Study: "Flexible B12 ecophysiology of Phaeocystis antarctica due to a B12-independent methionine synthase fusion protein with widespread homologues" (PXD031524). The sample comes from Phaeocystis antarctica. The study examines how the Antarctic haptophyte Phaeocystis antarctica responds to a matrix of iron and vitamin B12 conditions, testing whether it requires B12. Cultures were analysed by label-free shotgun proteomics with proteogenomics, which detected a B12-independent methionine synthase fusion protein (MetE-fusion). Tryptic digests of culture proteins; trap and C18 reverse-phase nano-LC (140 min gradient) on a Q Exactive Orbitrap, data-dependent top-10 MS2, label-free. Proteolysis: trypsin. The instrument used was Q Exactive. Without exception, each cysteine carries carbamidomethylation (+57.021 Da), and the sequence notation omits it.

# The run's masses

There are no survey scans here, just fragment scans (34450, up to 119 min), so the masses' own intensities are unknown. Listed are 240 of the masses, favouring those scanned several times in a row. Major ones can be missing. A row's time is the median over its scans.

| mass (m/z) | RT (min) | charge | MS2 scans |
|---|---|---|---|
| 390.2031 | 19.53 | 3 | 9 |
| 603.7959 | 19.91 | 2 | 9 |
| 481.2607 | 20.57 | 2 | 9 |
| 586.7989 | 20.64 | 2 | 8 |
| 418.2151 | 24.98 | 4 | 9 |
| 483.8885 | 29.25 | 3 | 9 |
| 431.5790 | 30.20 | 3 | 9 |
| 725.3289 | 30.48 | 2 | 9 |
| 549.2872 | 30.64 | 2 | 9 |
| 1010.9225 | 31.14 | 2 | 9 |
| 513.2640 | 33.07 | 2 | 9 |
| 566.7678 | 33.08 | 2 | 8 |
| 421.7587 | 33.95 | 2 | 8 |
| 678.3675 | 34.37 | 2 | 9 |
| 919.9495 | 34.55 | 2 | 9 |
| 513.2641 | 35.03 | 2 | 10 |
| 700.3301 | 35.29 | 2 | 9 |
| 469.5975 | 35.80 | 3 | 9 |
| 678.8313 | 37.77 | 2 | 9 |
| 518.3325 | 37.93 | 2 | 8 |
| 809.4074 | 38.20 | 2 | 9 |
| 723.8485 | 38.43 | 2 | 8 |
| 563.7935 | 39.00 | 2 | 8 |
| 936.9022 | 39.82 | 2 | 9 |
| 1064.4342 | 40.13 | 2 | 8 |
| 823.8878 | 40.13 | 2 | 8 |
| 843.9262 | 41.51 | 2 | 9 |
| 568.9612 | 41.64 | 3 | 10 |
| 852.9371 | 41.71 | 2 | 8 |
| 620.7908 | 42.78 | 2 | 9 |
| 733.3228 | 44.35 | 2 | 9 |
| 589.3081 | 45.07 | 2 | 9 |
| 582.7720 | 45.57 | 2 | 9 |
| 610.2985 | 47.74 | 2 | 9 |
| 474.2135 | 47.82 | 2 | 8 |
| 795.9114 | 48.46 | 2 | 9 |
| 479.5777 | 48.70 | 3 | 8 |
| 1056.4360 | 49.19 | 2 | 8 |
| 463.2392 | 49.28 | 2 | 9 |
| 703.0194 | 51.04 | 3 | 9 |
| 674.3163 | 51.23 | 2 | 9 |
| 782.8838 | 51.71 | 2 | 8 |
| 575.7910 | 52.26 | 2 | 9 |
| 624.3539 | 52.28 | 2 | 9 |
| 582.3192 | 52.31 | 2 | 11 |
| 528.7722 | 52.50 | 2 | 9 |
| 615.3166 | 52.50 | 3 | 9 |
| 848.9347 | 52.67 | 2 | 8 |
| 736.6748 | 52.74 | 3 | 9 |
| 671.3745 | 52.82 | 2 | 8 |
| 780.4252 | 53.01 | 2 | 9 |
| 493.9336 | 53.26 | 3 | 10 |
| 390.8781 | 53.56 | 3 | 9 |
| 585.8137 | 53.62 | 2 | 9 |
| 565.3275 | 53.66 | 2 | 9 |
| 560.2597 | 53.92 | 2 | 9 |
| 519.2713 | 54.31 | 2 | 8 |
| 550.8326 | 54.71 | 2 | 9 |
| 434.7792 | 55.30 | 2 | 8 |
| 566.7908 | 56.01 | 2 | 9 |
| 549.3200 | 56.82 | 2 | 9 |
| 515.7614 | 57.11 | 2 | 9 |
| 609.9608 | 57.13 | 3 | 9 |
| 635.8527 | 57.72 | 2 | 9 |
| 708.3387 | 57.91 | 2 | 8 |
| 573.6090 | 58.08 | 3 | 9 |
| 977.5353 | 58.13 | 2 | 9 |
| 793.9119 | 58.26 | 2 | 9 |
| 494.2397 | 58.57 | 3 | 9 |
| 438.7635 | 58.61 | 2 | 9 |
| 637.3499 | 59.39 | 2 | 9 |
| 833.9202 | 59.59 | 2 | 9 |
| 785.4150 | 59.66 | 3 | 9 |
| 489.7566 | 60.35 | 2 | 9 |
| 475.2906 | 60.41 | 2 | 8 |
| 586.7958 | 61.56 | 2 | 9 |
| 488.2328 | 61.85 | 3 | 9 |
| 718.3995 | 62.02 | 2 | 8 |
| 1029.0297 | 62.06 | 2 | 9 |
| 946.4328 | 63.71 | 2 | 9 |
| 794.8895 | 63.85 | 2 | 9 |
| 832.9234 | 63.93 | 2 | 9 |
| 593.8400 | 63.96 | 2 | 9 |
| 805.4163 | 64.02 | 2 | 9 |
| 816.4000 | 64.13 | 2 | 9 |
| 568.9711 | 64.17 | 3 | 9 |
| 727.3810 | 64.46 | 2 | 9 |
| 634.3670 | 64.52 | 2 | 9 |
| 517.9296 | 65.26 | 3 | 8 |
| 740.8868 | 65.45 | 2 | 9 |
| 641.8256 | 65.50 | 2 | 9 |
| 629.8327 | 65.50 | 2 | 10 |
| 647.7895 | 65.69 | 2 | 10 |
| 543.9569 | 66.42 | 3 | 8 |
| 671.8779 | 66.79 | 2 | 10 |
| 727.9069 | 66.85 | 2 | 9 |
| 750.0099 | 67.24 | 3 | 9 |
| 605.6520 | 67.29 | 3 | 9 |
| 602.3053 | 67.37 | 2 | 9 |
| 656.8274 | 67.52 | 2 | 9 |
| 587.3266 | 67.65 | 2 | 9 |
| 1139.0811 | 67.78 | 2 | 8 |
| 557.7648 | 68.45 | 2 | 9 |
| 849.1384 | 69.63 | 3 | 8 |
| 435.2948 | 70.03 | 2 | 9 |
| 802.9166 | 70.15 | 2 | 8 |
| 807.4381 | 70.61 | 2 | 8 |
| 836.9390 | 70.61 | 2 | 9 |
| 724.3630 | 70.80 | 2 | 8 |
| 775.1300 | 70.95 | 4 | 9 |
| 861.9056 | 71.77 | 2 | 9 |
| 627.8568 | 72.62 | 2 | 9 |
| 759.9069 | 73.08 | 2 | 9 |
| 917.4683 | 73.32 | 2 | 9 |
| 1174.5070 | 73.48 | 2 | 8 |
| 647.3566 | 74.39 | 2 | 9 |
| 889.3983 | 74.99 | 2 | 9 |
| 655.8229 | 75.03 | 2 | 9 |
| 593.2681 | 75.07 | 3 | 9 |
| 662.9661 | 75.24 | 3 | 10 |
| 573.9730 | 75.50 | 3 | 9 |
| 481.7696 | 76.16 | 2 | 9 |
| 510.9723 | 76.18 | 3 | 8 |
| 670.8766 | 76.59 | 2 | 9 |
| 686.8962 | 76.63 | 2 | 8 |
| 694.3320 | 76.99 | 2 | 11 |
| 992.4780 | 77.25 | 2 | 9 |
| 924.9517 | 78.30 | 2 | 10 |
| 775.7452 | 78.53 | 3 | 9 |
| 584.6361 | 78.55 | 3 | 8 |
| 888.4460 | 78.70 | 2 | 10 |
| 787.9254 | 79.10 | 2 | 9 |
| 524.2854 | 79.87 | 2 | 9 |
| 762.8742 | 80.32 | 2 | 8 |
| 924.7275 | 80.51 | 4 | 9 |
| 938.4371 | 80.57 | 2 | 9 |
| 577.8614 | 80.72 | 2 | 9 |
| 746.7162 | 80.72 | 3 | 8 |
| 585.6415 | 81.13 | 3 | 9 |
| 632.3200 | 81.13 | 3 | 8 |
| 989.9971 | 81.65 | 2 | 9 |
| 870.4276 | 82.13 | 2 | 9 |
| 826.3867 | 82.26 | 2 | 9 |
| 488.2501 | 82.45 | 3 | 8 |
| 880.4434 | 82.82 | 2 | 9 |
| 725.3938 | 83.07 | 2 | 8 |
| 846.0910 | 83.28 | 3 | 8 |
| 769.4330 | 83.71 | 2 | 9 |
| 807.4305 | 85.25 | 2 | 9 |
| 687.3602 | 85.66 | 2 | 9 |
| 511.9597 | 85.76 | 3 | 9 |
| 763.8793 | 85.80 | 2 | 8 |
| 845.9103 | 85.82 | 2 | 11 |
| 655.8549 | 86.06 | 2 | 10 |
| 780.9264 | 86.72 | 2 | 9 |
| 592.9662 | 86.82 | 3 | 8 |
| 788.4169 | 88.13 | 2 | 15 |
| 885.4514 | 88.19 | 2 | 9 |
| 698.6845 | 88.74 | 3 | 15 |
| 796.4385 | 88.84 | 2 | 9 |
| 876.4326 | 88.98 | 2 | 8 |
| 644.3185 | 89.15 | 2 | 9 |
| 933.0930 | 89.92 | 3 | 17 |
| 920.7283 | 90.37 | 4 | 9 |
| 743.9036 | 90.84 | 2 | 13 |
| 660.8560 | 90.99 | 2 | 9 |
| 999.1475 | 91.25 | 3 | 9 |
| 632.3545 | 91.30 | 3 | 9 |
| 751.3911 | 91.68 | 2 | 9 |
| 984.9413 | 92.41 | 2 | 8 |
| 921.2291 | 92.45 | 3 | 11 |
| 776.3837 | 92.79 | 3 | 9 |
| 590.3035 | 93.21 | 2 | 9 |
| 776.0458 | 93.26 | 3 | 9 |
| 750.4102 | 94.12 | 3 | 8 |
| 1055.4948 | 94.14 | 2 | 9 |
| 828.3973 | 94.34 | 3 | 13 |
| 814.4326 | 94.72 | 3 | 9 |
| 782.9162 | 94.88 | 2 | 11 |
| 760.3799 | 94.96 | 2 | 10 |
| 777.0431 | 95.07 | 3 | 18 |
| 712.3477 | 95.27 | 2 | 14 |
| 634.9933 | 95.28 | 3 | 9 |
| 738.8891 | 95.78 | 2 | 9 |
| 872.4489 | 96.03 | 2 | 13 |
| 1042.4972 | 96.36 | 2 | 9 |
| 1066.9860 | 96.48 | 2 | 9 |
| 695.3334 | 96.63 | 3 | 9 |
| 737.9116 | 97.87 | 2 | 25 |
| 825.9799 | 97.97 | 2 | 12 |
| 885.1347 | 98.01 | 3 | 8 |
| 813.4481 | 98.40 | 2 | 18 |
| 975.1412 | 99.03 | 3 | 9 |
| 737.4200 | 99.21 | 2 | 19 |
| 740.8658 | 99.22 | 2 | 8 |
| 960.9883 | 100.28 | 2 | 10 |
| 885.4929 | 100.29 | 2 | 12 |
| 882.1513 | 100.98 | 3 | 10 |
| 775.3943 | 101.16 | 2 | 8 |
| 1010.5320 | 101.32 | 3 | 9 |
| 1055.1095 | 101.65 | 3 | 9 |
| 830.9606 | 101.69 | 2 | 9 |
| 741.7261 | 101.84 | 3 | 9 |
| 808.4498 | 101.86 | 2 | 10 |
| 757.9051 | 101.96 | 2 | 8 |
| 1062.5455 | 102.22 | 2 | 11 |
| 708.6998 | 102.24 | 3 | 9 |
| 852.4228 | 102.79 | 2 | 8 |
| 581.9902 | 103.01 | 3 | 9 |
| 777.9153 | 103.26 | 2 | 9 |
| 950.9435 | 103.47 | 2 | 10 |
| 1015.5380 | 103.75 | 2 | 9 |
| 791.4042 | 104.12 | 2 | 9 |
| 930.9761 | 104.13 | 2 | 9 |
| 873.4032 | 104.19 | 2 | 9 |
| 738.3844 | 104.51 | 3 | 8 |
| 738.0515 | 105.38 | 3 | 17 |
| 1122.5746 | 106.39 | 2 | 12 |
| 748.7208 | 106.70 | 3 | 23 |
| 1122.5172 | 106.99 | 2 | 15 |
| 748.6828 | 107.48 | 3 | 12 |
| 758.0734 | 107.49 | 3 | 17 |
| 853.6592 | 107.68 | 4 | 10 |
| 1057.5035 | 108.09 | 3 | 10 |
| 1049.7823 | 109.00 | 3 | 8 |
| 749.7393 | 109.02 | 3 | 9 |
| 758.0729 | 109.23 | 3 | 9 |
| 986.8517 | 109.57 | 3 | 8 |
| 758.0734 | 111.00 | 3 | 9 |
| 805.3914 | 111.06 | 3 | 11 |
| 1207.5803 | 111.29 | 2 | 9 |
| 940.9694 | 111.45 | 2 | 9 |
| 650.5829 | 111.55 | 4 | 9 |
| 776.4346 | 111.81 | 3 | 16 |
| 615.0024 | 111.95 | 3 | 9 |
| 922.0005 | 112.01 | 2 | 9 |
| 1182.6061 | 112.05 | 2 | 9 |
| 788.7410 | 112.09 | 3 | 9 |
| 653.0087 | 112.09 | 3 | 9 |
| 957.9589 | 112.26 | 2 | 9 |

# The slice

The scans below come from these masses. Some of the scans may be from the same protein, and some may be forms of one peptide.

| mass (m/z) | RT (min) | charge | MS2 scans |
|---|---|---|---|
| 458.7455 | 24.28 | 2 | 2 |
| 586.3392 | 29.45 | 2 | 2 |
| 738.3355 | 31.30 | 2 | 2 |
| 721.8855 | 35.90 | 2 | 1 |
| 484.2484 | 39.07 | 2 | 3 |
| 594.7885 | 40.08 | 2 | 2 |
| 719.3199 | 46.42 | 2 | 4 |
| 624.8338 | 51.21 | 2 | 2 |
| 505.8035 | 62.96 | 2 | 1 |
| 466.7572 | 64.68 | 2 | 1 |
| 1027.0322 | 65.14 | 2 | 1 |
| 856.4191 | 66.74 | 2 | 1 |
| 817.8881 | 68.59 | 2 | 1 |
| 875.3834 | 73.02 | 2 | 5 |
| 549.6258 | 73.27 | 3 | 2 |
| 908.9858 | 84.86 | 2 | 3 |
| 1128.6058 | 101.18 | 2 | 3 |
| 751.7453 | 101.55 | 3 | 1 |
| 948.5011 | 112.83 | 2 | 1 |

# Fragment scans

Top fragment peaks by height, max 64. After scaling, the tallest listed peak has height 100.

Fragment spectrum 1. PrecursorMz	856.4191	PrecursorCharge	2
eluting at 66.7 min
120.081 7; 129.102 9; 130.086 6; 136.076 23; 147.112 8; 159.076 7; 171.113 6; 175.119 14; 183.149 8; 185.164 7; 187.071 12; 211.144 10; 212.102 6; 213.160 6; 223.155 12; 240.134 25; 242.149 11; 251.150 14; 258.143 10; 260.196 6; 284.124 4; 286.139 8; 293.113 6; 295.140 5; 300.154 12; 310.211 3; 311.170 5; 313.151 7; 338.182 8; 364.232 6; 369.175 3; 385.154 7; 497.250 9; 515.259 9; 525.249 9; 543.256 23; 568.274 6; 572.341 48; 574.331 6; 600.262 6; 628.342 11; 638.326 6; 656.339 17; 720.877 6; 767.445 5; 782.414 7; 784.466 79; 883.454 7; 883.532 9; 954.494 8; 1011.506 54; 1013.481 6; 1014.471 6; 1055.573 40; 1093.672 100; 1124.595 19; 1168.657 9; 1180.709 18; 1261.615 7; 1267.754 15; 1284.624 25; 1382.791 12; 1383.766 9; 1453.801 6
Matched peaks: 175.119 = y1 | 338.182 = y2 | 568.274 = y4 | 883.454 = y7 | 954.494 = y8 | 1011.506 = y9 | 1124.595 = y10 | 1284.624 = y11 | 187.071 = b2 | 300.154 = b3 | 497.250 = y9-H2O(2+) | 1013.481 = b10-H2O | 159.076 = a2 | 242.149 = int IGA | 136.076 = Imm-Y
Proposed peptide: GELQCIGATTLTEYR
Confidence: 0.99
Competing matches: none
Another precursor seems to contribute: GTVADSSPIVPISAQLR (2+), giving 258.143 = b3 | 574.331 = y5 | 784.466 = y7 | 883.532 = y8 | 1093.672 = y10 | 1180.709 = y11 | 1453.801 = y14

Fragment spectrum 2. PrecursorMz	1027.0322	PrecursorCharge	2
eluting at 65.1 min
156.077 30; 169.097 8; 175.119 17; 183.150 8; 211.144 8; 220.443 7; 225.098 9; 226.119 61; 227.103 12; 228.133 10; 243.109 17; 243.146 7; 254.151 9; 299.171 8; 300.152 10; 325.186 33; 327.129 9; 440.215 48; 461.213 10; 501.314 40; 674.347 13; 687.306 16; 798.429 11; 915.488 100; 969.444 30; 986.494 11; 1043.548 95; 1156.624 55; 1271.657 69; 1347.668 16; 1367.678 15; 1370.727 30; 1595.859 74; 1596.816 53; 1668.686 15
Matched peaks: 175.119 = y1 | 501.314 = y4 | 915.488 = y8 | 1043.548 = y10 | 1156.624 = y11 | 1271.657 = y12 | 1370.727 = y13 | 798.429 = y15(2+) | 254.151 = b3-H2O | 440.215 = b5-H2O | 169.097 = int AP | 226.119 = int PQ | 228.133 = int QV | 325.186 = int PQV
Proposed peptide: ASLDAPQVDLGAPTTDVQVR
Confidence: 0.90
Competing matches: none

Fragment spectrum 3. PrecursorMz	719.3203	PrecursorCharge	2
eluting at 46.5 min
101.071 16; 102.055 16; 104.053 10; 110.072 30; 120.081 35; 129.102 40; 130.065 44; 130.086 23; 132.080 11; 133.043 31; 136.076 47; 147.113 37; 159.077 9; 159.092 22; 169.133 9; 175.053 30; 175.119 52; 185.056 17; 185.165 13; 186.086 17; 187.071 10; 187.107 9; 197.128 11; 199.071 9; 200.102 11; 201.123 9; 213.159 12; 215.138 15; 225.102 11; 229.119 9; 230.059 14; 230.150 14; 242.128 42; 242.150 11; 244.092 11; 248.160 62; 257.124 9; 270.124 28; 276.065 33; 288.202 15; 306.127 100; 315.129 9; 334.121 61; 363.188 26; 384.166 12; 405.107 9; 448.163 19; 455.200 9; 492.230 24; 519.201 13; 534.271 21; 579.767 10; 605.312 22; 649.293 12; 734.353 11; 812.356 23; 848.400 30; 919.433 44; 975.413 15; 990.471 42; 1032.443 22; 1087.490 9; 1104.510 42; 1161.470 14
Matched peaks: 147.113 = y1 | 248.160 = y2 | 363.188 = y3 | 492.230 = y4 | 605.312 = y5 | 734.353 = y6 | 848.400 = y7 | 919.433 = y8 | 990.471 = y9 | 1104.510 = y10 | 334.121 = b2 | 448.163 = b3 | 519.201 = b4 | 129.102 = y1-H2O | 130.086 = y1-NH3 | 230.150 = y2-H2O | 1087.490 = y10-NH3 | 270.124 = b2-CH4SO | 384.166 = b3-CH4SO | 455.200 = b4-CH4SO | 306.127 = a2 | 186.086 = int NA | 244.092 = int NE | 257.124 = int NAA | 315.129 = int ANE | 102.055 = Imm-E | 104.053 = Imm-M | 159.092 = Imm-W
Proposed peptide: M(+15.99)WNAANELEDTK
Confidence: 0.99
Competing matches: none

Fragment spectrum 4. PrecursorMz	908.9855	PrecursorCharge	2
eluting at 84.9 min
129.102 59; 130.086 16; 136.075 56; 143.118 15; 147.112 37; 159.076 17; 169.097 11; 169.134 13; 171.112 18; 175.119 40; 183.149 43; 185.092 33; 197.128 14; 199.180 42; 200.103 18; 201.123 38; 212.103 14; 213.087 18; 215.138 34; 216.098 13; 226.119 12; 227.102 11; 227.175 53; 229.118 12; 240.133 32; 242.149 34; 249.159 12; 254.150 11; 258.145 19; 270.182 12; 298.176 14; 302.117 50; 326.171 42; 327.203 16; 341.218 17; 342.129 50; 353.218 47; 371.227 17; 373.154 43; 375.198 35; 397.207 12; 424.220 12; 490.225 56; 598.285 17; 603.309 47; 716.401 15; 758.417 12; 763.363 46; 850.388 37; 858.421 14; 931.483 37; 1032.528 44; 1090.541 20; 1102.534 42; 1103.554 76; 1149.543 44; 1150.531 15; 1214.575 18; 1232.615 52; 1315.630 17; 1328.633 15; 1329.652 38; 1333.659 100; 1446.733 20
Matched peaks: 147.112 = y1 | 375.198 = y3 | 490.225 = y4 | 603.309 = y5 | 716.401 = y6 | 931.483 = y8 | 1032.528 = y9 | 1103.554 = y10 | 1232.615 = y11 | 1333.659 = y12 | 1446.733 = y13 | 171.112 = b2 | 270.182 = b3 | 371.227 = b4 | 129.102 = y1-H2O | 130.086 = y1-NH3 | 1315.630 = y12-H2O | 353.218 = b4-H2O | 143.118 = a2 | 240.133 = int GVT-H2O | 258.145 = int GVT
Proposed peptide: LGVTLTEATSQLLDNNK
Confidence: 0.99
Competing matches: none

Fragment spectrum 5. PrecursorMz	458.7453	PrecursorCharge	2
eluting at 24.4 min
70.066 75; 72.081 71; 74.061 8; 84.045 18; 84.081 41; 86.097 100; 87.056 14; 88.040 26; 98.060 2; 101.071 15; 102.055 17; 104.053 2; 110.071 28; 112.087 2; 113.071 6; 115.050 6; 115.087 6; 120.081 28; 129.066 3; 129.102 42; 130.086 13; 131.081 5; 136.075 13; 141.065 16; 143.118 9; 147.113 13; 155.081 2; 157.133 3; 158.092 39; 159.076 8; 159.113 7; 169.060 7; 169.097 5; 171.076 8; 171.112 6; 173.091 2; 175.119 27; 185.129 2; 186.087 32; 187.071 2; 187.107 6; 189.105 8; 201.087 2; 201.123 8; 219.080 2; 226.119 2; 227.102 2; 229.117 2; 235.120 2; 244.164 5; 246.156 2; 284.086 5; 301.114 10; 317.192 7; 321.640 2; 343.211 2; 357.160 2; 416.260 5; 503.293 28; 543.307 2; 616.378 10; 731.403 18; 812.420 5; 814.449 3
Matched peaks: 175.119 = y1 | 246.156 = y2 | 317.192 = y3 | 416.260 = y4 | 503.293 = y5 | 616.378 = y6 | 731.403 = y7 | 186.087 = b2 | 301.114 = b3 | 169.060 = b2-NH3 | 284.086 = b3-NH3 | 87.056 = a1 | 158.092 = a2 | 143.118 = int VA-CO | 159.076 = int AD-CO | 159.113 = int SV-CO | 169.097 = int SV-H2O | 171.112 = int VA | 187.071 = int AD | 187.107 = int SV | 201.123 = int IS | 229.117 = int DI | 72.081 = Imm-V | 86.097 = Imm-L/I | 88.040 = Imm-D | 112.087 = Imm-R-NH3
Proposed peptide: NADISVAAR
Confidence: 0.99
Competing matches: none

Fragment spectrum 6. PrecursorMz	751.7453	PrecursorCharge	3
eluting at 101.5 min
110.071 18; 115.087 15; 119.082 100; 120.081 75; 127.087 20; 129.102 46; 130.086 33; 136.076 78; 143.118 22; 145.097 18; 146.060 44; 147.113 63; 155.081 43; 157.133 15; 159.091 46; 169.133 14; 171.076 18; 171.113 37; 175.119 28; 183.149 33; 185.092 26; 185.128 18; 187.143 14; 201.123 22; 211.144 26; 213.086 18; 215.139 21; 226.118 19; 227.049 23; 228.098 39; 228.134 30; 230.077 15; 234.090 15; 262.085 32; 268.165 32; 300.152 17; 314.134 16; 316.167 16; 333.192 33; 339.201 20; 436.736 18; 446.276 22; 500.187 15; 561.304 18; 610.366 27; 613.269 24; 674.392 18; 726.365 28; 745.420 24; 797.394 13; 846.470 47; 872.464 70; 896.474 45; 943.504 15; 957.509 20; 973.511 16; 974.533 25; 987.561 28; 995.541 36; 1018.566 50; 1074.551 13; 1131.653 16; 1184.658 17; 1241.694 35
Matched peaks: 147.113 = y1 | 187.143 = y3(2+) | 872.464 = y7 | 436.736 = y7(2+) | 973.511 = y8 | 1074.551 = y9 | 726.365 = b7 | 896.474 = b9 | 995.541 = b10 | 129.102 = y1-H2O | 130.086 = y1-NH3 | 169.133 = a2
Proposed peptide: VPDTLAELGVLATTPQCNIIK
Confidence: 0.90
Competing matches: none
Another precursor seems to contribute: TCGPLQTALDLWK (2+), giving 262.085 = b2 | 333.192 = y2 | 446.276 = y3 | 561.304 = y4 | 745.420 = y6 | 846.470 = y7 | 974.533 = y8 | 1184.658 = y10 | 1241.694 = y11

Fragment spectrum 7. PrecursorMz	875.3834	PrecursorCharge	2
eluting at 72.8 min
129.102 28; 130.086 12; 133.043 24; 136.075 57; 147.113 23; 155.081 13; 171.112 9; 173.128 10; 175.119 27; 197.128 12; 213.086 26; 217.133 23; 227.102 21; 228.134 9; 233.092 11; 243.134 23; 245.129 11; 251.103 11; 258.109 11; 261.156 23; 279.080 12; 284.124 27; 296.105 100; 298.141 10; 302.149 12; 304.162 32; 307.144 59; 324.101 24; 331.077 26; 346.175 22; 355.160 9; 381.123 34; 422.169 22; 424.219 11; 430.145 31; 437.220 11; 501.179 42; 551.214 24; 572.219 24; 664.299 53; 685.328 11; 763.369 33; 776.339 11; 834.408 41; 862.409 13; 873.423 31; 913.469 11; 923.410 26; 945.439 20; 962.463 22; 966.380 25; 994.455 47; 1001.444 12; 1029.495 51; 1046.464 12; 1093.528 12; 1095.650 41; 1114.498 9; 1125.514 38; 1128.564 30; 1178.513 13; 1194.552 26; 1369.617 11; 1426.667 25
Matched peaks: 147.113 = y1 | 307.144 = y2 | 422.169 = y3 | 551.214 = y4 | 664.299 = y5 | 763.369 = y6 | 834.408 = y7 | 962.463 = y8 | 1125.514 = y9 | 685.328 = y11(2+) | 1426.667 = y12 | 324.101 = b2 | 381.123 = b3 | 129.102 = y1-H2O | 130.086 = y1-NH3 | 945.439 = y8-NH3 | 133.043 = a1 | 296.105 = a2 | 155.081 = int GP | 171.112 = int AV | 217.133 = int PF-CO | 243.134 = int IE | 245.129 = int PF | 302.149 = int GPF | 136.075 = Imm-Y
Proposed peptide: CYGPFYQAVIEDCK
Confidence: 0.99
Competing matches: none

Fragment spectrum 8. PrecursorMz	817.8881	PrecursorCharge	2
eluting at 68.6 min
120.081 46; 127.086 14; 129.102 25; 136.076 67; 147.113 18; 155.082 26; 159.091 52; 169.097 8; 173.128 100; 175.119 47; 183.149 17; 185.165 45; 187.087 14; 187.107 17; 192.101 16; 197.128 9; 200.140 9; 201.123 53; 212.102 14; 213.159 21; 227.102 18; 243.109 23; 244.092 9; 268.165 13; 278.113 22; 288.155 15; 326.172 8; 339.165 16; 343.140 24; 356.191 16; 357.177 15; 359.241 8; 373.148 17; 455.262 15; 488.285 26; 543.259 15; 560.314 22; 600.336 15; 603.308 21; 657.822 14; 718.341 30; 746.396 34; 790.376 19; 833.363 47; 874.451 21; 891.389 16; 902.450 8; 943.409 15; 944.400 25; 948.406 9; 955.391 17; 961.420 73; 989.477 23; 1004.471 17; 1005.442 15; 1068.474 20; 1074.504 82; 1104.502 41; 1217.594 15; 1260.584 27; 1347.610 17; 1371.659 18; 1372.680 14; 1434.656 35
Matched peaks: 175.119 = y1 | 359.241 = y3 | 488.285 = y4 | 603.308 = y5 | 718.341 = y6 | 833.363 = y7 | 961.420 = y8 | 1074.504 = y9 | 1260.584 = y10 | 1347.610 = y11 | 1434.656 = y12 | 201.123 = b2 | 288.155 = b3 | 943.409 = y8-H2O | 944.400 = y8-NH3 | 357.177 = b4-H2O | 543.259 = b5-H2O | 173.128 = a2 | 169.097 = int VS-H2O | 187.107 = int VS | 244.092 = int QD | 159.091 = Imm-W
Proposed peptide: TVSSWLQDDDELAR
Confidence: 0.99
Competing matches: none

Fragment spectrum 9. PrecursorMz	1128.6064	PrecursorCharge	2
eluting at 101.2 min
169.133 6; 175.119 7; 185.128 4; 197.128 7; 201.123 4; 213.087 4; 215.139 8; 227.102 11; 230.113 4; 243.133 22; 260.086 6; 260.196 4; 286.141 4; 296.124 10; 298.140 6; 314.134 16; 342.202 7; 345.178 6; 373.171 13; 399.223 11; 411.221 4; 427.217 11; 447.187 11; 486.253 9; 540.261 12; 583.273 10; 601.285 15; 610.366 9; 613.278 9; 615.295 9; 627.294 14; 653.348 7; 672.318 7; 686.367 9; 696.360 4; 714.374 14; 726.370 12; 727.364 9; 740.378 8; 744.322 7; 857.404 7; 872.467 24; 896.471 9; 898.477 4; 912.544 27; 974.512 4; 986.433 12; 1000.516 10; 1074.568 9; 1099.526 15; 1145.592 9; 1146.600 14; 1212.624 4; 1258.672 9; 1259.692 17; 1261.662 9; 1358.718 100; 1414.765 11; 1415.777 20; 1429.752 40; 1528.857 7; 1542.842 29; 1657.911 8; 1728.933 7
Matched peaks: 260.196 = y2 | 872.467 = y7 | 1074.568 = y9 | 1145.592 = y10 | 1258.672 = y11 | 1414.765 = y13 | 197.128 = b2 | 726.370 = b7 | 896.471 = b9 | 169.133 = a2 | 1146.600 = y10 13C | 1415.777 = y13 13C
Proposed peptide: VPDTLAELGVLATTPQCNIIK via the M+3 peak
Confidence: 0.85
Competing matches: none

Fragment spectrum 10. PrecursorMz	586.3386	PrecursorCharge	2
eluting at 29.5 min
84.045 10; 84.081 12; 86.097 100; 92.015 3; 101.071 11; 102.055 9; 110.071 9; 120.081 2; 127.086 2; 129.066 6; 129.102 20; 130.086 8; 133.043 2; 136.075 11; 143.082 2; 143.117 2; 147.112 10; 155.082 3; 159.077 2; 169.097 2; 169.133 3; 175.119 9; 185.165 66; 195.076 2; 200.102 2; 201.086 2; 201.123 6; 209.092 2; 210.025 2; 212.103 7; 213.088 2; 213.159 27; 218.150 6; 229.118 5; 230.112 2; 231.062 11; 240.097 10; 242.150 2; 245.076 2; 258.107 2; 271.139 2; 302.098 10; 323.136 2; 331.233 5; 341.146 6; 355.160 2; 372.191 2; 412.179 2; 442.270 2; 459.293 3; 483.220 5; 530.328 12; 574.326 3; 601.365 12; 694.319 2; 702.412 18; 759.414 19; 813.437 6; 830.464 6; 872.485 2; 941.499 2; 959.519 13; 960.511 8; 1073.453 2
Matched peaks: 147.112 = y1 | 218.150 = y2 | 331.233 = y3 | 459.293 = y4 | 530.328 = y5 | 601.365 = y6 | 702.412 = y7 | 830.464 = y8 | 959.519 = y9 | 213.159 = b2 | 129.102 = y1-H2O | 130.086 = y1-NH3 | 201.123 = y2-NH3 | 813.437 = y8-NH3 | 941.499 = y9-H2O | 185.165 = a2 | 143.082 = int AA | 200.102 = int AQ | 212.103 = int QT-H2O | 229.118 = int VE | 230.112 = int QT | 240.097 = int EQ-H2O | 242.150 = int QL | 258.107 = int EQ | 271.139 = int AAQ | 84.045 = Imm-E-H2O | 84.081 = Imm-K-NH3 | 86.097 = Imm-L/I | 101.071 = Imm-Q | 102.055 = Imm-E
Proposed peptide: IVEQTAAQLAK
Confidence: 0.99
Competing matches: none

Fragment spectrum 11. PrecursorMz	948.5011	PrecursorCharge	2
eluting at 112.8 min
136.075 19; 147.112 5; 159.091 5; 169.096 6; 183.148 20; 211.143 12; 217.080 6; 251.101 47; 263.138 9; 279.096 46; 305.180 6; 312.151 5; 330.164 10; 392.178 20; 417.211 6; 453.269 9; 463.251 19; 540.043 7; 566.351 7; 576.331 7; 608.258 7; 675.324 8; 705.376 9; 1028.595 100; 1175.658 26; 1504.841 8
Matched peaks: 147.112 = y1 | 305.180 = y3 | 463.251 = y5 | 576.331 = y6 | 705.376 = y7 | 1028.595 = y10 | 1175.658 = y11 | 1504.841 = y14 | 279.096 = b2 | 392.178 = b3 | 608.258 = b5 | 251.101 = a2 | 183.148 = int PI-CO | 211.143 = int PI | 217.080 = int TD | 312.151 = int LTD-H2O | 330.164 = int LTD | 453.269 = int PIIE | 566.351 = int PIIEL | 136.075 = Imm-Y
Proposed peptide: DYLTDLFPIIELGTSAK
Confidence: 0.75
Competing matches: DYLTDLFPILELGTSAK (prob. 0.20)
I/L variants: identical fragment masses.

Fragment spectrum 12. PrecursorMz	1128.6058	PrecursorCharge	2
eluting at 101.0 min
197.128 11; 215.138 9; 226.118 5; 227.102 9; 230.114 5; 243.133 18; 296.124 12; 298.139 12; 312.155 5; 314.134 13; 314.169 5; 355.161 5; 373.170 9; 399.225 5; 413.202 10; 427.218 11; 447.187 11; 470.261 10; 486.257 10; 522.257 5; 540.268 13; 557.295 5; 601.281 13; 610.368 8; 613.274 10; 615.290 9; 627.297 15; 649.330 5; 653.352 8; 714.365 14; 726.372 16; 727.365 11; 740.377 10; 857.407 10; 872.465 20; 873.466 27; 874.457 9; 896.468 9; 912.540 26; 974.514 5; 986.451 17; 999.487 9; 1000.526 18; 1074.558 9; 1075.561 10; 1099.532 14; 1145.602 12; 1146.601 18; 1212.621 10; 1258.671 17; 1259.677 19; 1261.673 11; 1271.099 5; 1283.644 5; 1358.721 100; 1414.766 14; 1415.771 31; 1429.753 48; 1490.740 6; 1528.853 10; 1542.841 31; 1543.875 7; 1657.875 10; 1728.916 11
Matched peaks: 872.465 = y7 | 1074.558 = y9 | 1145.602 = y10 | 1258.671 = y11 | 1414.766 = y13 | 197.128 = b2 | 312.155 = b3 | 413.202 = b4 | 726.372 = b7 | 896.468 = b9 | 873.466 = y7 13C | 1075.561 = y9 13C | 1146.601 = y10 13C | 1259.677 = y11 13C | 1415.771 = y13 13C
Proposed peptide: VPDTLAELGVLATTPQCNIIK via the M+3 peak
Confidence: 0.70
Competing matches: VPDTLAELGVLATTPQCN(+0.98)IIK via the M+2 peak (prob. 0.15); VPDTLAELGVLATTPQ(+0.98)CNIIK via the M+2 peak (prob. 0.05)
Deamidation and a 13C precursor both add about 1 Da.

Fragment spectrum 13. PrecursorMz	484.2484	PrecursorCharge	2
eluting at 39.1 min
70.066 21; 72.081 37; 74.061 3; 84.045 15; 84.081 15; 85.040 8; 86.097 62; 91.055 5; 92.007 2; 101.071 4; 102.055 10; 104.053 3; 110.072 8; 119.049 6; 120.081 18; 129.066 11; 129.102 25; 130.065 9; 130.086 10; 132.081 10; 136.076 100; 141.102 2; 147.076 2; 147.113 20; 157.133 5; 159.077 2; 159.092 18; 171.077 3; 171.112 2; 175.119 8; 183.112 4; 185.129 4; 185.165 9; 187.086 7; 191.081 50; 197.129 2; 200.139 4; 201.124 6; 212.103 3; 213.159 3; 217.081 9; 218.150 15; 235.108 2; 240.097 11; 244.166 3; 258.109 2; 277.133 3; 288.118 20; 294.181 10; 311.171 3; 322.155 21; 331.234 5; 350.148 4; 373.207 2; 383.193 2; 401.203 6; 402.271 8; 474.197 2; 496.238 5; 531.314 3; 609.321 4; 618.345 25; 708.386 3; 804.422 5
Matched peaks: 147.113 = y1 | 218.150 = y2 | 331.234 = y3 | 402.271 = y4 | 531.314 = y5 | 618.345 = y6 | 804.422 = y7 | 350.148 = b2 | 129.102 = y1-H2O | 130.086 = y1-NH3 | 200.139 = y2-H2O | 201.124 = y2-NH3 | 322.155 = a2 | 157.133 = int AL-CO | 185.129 = int AL | 217.081 = int SE | 288.118 = int SEA | 401.203 = int SEAL | 474.197 = int WSEA | 84.045 = Imm-E-H2O | 84.081 = Imm-K-NH3 | 86.097 = Imm-L/I | 102.055 = Imm-E | 136.076 = Imm-Y | 159.092 = Imm-W
Proposed peptide: YWSEALAK
Confidence: 0.99
Competing matches: none

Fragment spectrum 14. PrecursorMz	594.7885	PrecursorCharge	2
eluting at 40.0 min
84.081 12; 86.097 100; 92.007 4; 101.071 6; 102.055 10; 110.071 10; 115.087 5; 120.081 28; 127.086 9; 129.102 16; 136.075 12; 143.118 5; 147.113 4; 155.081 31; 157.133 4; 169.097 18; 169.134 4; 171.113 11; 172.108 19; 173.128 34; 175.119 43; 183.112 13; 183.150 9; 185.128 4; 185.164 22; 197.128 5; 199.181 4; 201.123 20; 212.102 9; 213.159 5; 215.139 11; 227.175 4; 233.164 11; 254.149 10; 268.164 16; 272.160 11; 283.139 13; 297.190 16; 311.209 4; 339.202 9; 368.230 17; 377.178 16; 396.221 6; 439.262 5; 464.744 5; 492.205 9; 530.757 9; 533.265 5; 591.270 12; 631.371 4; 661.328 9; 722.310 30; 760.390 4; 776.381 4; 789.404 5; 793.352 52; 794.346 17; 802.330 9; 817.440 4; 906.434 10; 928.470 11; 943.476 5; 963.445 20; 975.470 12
Matched peaks: 175.119 = y1 | 377.178 = y3 | 492.205 = y4 | 591.270 = y5 | 722.310 = y6 | 793.352 = y7 | 906.434 = y8 | 963.445 = y9 | 530.757 = y10(2+) | 283.139 = b4 | 396.221 = b5 | 101.071 = a2 | 368.230 = a5 | 212.102 = int GPG | 268.164 = int PGL | 339.202 = int PGLA | 86.097 = Imm-L/I
Proposed peptide: AGPGLAMVDSDR
Confidence: 0.99
Competing matches: none

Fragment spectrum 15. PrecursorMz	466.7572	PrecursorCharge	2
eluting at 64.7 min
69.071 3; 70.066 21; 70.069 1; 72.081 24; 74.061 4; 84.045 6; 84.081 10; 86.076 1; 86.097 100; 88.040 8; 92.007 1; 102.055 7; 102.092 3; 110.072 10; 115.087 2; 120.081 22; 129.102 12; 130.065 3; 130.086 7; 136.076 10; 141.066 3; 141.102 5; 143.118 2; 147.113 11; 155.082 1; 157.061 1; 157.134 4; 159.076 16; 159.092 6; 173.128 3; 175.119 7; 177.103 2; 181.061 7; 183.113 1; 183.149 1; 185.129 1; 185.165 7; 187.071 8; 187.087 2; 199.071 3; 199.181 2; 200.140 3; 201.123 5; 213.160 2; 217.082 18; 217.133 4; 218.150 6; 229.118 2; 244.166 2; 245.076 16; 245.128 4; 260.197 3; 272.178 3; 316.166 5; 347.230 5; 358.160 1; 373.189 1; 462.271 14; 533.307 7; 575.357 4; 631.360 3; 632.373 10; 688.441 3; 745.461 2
Matched peaks: 147.113 = y1 | 218.150 = y2 | 462.271 = y4 | 575.357 = y5 | 688.441 = y6 | 245.076 = b2 | 358.160 = b3 | 129.102 = y1-H2O | 130.086 = y1-NH3 | 200.140 = y2-H2O | 201.123 = y2-NH3 | 88.040 = a1 | 217.082 = a2 | 217.133 = int PF-CO | 245.128 = int PF | 316.166 = int PFA | 70.066 = Imm-P | 84.045 = Imm-E-H2O | 84.081 = Imm-K-NH3 | 86.097 = Imm-L/I | 102.055 = Imm-E | 120.081 = Imm-F
Proposed peptide: DELLPFAK
Confidence: 0.99
Competing matches: none

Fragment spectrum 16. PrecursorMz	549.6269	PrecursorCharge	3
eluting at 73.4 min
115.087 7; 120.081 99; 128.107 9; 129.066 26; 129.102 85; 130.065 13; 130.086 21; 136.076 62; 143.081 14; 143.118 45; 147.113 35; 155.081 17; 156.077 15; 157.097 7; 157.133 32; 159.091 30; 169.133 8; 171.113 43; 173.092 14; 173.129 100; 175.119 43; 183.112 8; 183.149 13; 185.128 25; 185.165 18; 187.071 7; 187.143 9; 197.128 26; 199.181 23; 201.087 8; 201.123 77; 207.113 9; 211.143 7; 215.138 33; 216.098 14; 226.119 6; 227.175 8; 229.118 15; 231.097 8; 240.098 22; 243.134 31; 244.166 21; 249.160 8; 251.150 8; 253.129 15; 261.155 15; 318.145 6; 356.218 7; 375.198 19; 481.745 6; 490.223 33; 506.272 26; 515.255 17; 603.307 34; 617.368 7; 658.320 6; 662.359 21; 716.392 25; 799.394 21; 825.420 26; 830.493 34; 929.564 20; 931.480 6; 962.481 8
Relative to scan 4, the neutral mass is about 170.10 Da lighter. Recurring here: scan 4's y1, y3, y4 and y5. Shifted by that mass: scan 4's b4 to 201.123 (b2 here).
Matched peaks: 147.113 = y1 | 261.155 = y2 | 375.198 = y3 | 490.223 = y4 | 603.307 = y5 | 201.123 = b2 | 931.480 = b9 | 129.102 = y1-H2O | 130.086 = y1-NH3 | 658.320 = y12-H2O(2+) | 183.112 = b2-H2O | 173.129 = a2
Proposed peptide: VTLTEATSQLLDNNK
Confidence: 0.99
Competing matches: none

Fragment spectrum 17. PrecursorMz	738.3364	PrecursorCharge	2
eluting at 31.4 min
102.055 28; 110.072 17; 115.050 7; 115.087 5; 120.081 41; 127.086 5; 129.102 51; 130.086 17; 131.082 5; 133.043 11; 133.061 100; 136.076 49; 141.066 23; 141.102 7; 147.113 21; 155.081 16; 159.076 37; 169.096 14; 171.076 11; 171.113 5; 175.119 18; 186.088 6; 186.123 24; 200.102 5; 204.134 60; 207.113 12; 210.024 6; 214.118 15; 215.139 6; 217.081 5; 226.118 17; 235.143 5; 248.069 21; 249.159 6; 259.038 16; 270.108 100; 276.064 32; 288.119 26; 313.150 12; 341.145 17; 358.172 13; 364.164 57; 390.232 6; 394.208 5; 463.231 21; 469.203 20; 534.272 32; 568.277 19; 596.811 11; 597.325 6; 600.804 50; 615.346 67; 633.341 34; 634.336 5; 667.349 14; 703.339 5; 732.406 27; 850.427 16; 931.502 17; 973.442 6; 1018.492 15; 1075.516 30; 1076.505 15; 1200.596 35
Matched peaks: 147.113 = y1 | 204.134 = y2 | 364.164 = y3 | 463.231 = y4 | 534.272 = y5 | 633.341 = y6 | 732.406 = y7 | 931.502 = y9 | 1200.596 = y12 | 600.804 = y12(2+) | 276.064 = b2 | 129.102 = y1-H2O | 130.086 = y1-NH3 | 186.123 = y2-H2O | 248.069 = a2 | 270.108 = int PGD | 341.145 = int PGDA | 469.203 = int PGDAQ | 133.043 = Imm-C(cam)
Proposed peptide: DCPGDAQVVAVCGK
Confidence: 0.99
Competing matches: none

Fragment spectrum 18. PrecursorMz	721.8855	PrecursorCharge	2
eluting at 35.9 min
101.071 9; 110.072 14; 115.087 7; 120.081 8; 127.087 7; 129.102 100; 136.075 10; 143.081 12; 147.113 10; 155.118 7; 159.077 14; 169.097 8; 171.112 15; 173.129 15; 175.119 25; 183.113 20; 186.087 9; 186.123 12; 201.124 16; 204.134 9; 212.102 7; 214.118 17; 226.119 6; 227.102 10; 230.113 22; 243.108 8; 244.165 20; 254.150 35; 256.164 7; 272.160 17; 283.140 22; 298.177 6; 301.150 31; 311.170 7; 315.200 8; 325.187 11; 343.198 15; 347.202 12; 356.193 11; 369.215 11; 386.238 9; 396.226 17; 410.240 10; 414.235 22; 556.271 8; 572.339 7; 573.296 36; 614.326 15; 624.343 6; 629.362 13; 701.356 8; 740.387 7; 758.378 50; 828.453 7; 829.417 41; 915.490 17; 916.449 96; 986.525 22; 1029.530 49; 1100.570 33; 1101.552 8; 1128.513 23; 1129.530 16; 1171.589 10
Matched peaks: 175.119 = y1 | 347.202 = y3 | 573.296 = y5 | 701.356 = y6 | 758.378 = y7 | 829.417 = y8 | 916.449 = y9 | 1029.530 = y10 | 1100.570 = y11 | 201.124 = b2 | 272.160 = b3 | 343.198 = b4 | 414.235 = b5 | 556.271 = y5-NH3 | 183.113 = b2-H2O | 254.150 = b3-H2O | 325.187 = b4-H2O | 396.226 = b5-H2O | 173.129 = a2 | 244.165 = a3 | 315.200 = a4 | 386.238 = a5 | 115.087 = int AA-CO | 143.081 = int AA | 159.077 = int SA | 186.087 = int GQ | 212.102 = int SAA-H2O | 214.118 = int AAA | 226.119 = int QP | 227.102 = int PE | 230.113 = int SAA | 256.164 = int AAL | 283.140 = int GQP | 301.150 = int SAAA | 101.071 = Imm-Q
Proposed peptide: LSAAALSAGQPEATR
Confidence: 0.99
Competing matches: none
Another precursor seems to contribute: LGANVASAQGPTGLGK (2+), giving 147.113 = y1 | 171.112 = b2 | 204.134 = y2 | 356.193 = b4 | 572.339 = y6 | 629.362 = y7 | 828.453 = y9 | 915.490 = y10 | 986.525 = y11

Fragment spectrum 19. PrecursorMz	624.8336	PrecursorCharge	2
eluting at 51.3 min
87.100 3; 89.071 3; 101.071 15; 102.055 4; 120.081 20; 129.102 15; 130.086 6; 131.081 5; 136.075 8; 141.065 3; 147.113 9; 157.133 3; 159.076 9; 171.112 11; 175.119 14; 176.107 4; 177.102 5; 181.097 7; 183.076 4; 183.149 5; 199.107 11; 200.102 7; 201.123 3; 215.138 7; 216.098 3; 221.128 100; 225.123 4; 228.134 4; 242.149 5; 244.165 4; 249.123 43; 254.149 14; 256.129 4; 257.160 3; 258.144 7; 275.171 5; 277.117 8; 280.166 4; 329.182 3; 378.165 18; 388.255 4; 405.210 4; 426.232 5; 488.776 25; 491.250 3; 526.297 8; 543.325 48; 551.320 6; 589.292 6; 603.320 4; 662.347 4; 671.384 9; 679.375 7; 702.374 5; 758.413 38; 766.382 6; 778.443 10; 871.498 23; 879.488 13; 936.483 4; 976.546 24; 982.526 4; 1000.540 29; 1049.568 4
Matched peaks: 175.119 = y1 | 543.325 = y5 | 671.384 = y6 | 758.413 = y7 | 871.498 = y8 | 1000.540 = y9 | 249.123 = b2 | 378.165 = b3 | 491.250 = b4 | 526.297 = y5-NH3 | 982.526 = y9-H2O | 221.128 = a2 | 201.123 = int LS | 215.138 = int TL | 216.098 = int SQ | 256.129 = int PGT | 277.117 = int FE | 329.182 = int LSQ | 426.232 = int LSQP | 101.071 = Imm-Q | 102.055 = Imm-E | 120.081 = Imm-F
Proposed peptide: TFELSQPGTLR
Confidence: 0.99
Competing matches: none
Another precursor seems to contribute: ASIPTVQYLQK (2+), giving 147.113 = y1 | 159.076 = b2 | 275.171 = y2 | 388.255 = y3 | 551.320 = y4 | 679.375 = y5 | 778.443 = y6 | 879.488 = y7 | 976.546 = y8

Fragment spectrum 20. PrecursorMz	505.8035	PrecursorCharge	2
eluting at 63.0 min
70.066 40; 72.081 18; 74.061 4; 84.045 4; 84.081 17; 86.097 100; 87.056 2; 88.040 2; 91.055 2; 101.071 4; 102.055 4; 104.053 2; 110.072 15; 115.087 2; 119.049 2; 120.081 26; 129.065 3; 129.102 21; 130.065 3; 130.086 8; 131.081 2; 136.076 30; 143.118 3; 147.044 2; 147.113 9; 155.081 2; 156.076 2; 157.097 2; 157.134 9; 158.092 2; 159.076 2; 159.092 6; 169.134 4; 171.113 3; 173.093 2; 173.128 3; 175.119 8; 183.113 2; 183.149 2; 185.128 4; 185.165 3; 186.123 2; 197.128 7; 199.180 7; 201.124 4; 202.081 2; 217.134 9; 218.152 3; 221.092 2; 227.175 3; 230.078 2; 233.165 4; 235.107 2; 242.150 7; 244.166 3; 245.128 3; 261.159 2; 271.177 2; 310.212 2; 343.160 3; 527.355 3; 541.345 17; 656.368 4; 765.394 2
Matched peaks: 175.119 = y1 | 541.345 = y5 | 271.177 = y5(2+) | 656.368 = y6 | 129.065 = b2 | 242.150 = b3 | 158.092 = y1-NH3 | 101.071 = a2 | 143.118 = int GL-CO | 169.134 = int PV-CO | 171.113 = int GL | 197.128 = int PV | 199.180 = int LL-CO | 227.175 = int LL | 310.212 = int PVI | 70.066 = Imm-P | 72.081 = Imm-V | 86.097 = Imm-L/I | 88.040 = Imm-D
Proposed peptide: AGLLDPVIGR
Confidence: 0.95
Competing matches: none

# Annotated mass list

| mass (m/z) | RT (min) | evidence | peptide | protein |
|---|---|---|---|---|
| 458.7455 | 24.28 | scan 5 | NADISVAAR | Isocitrate dehydrogenase (NADP(+)) (A0A7S0H6H7) |
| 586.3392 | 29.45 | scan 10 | IVEQTAAQLAK | monogalactosyldiacylglycerol synthase (A0A7S0HC90) |
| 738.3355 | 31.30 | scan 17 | DCPGDAQVVAVCGK | monogalactosyldiacylglycerol synthase (A0A7S0HC90) |
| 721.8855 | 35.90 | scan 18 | LSAAALSAGQPEATR | monogalactosyldiacylglycerol synthase (A0A7S0HC90) |
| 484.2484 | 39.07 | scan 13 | YWSEALAK | Isocitrate dehydrogenase (NADP(+)) (A0A7S0H6H7) |
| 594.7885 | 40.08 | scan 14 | AGPGLAMVDSDR | Isocitrate dehydrogenase (NADP(+)) (A0A7S0H6H7) |
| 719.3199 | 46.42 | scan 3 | M(+15.99)WNAANELEDTK | Isocitrate dehydrogenase (NADP(+)) (A0A7S0H6H7) |
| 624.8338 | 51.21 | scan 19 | TFELSQPGTLR | Isocitrate dehydrogenase (NADP(+)) (A0A7S0H6H7) |
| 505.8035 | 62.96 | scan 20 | AGLLDPVIGR | Clp R domain-containing protein (A0A7S0HT39) |
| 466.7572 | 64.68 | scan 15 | DELLPFAK | Clp R domain-containing protein (A0A7S0HT39) |
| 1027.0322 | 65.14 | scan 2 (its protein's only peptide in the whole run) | ASLDAPQVDLGAPTTDVQVR | UBX domain-containing protein (A0A7S0ESP5) (rests on one peptide) |
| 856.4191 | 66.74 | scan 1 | GELQCIGATTLTEYR | Clp R domain-containing protein (A0A7S0HT39) |
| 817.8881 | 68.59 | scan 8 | TVSSWLQDDDELAR | monogalactosyldiacylglycerol synthase (A0A7S0HC90) |
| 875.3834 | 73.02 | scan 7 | CYGPFYQAVIEDCK | Isocitrate dehydrogenase (NADP(+)) (A0A7S0H6H7) |
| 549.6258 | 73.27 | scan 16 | VTLTEATSQLLDNNK | Isocitrate dehydrogenase (NADP(+)) (A0A7S0H6H7) |
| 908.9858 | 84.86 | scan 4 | LGVTLTEATSQLLDNNK | Isocitrate dehydrogenase (NADP(+)) (A0A7S0H6H7) |
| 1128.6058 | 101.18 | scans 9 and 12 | VPDTLAELGVLATTPQCNIIK via the M+3 peak | Isocitrate dehydrogenase (NADP(+)) (A0A7S0H6H7) |
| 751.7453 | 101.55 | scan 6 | VPDTLAELGVLATTPQCNIIK | Isocitrate dehydrogenase (NADP(+)) (A0A7S0H6H7) |
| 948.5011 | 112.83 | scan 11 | DYLTDLFPIIELGTSAK (I or L uncertain) | Isocitrate dehydrogenase (NADP(+)) (A0A7S0H6H7) |

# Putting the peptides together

- Scans 1, 15 and 20: 3 peptides of Clp R domain-containing protein (PANT1444_LOCUS13541, A0A7S0HT39). These scans cover residues 141-148, 240-249 and 371-385 of its 888 residues.
- Scans 3, 4, 5, 6, 7, 9, 11, 12, 13, 14, 16 and 19: 10 peptides of Isocitrate dehydrogenase (NADP(+)) (PANT1444_LOCUS1262, A0A7S0H6H7). These scans cover residues 63-71, 86-106, 350-361, 388-399, 406-419, 451-461, 574-590, 655-671 and 692-699 of its 761 residues.
- Scans 8, 10, 17 and 18: 4 peptides of monogalactosyldiacylglycerol synthase (PANT1444_LOCUS1247, A0A7S0HC90). These scans cover residues 120-144 and 235-263 of its 277 residues.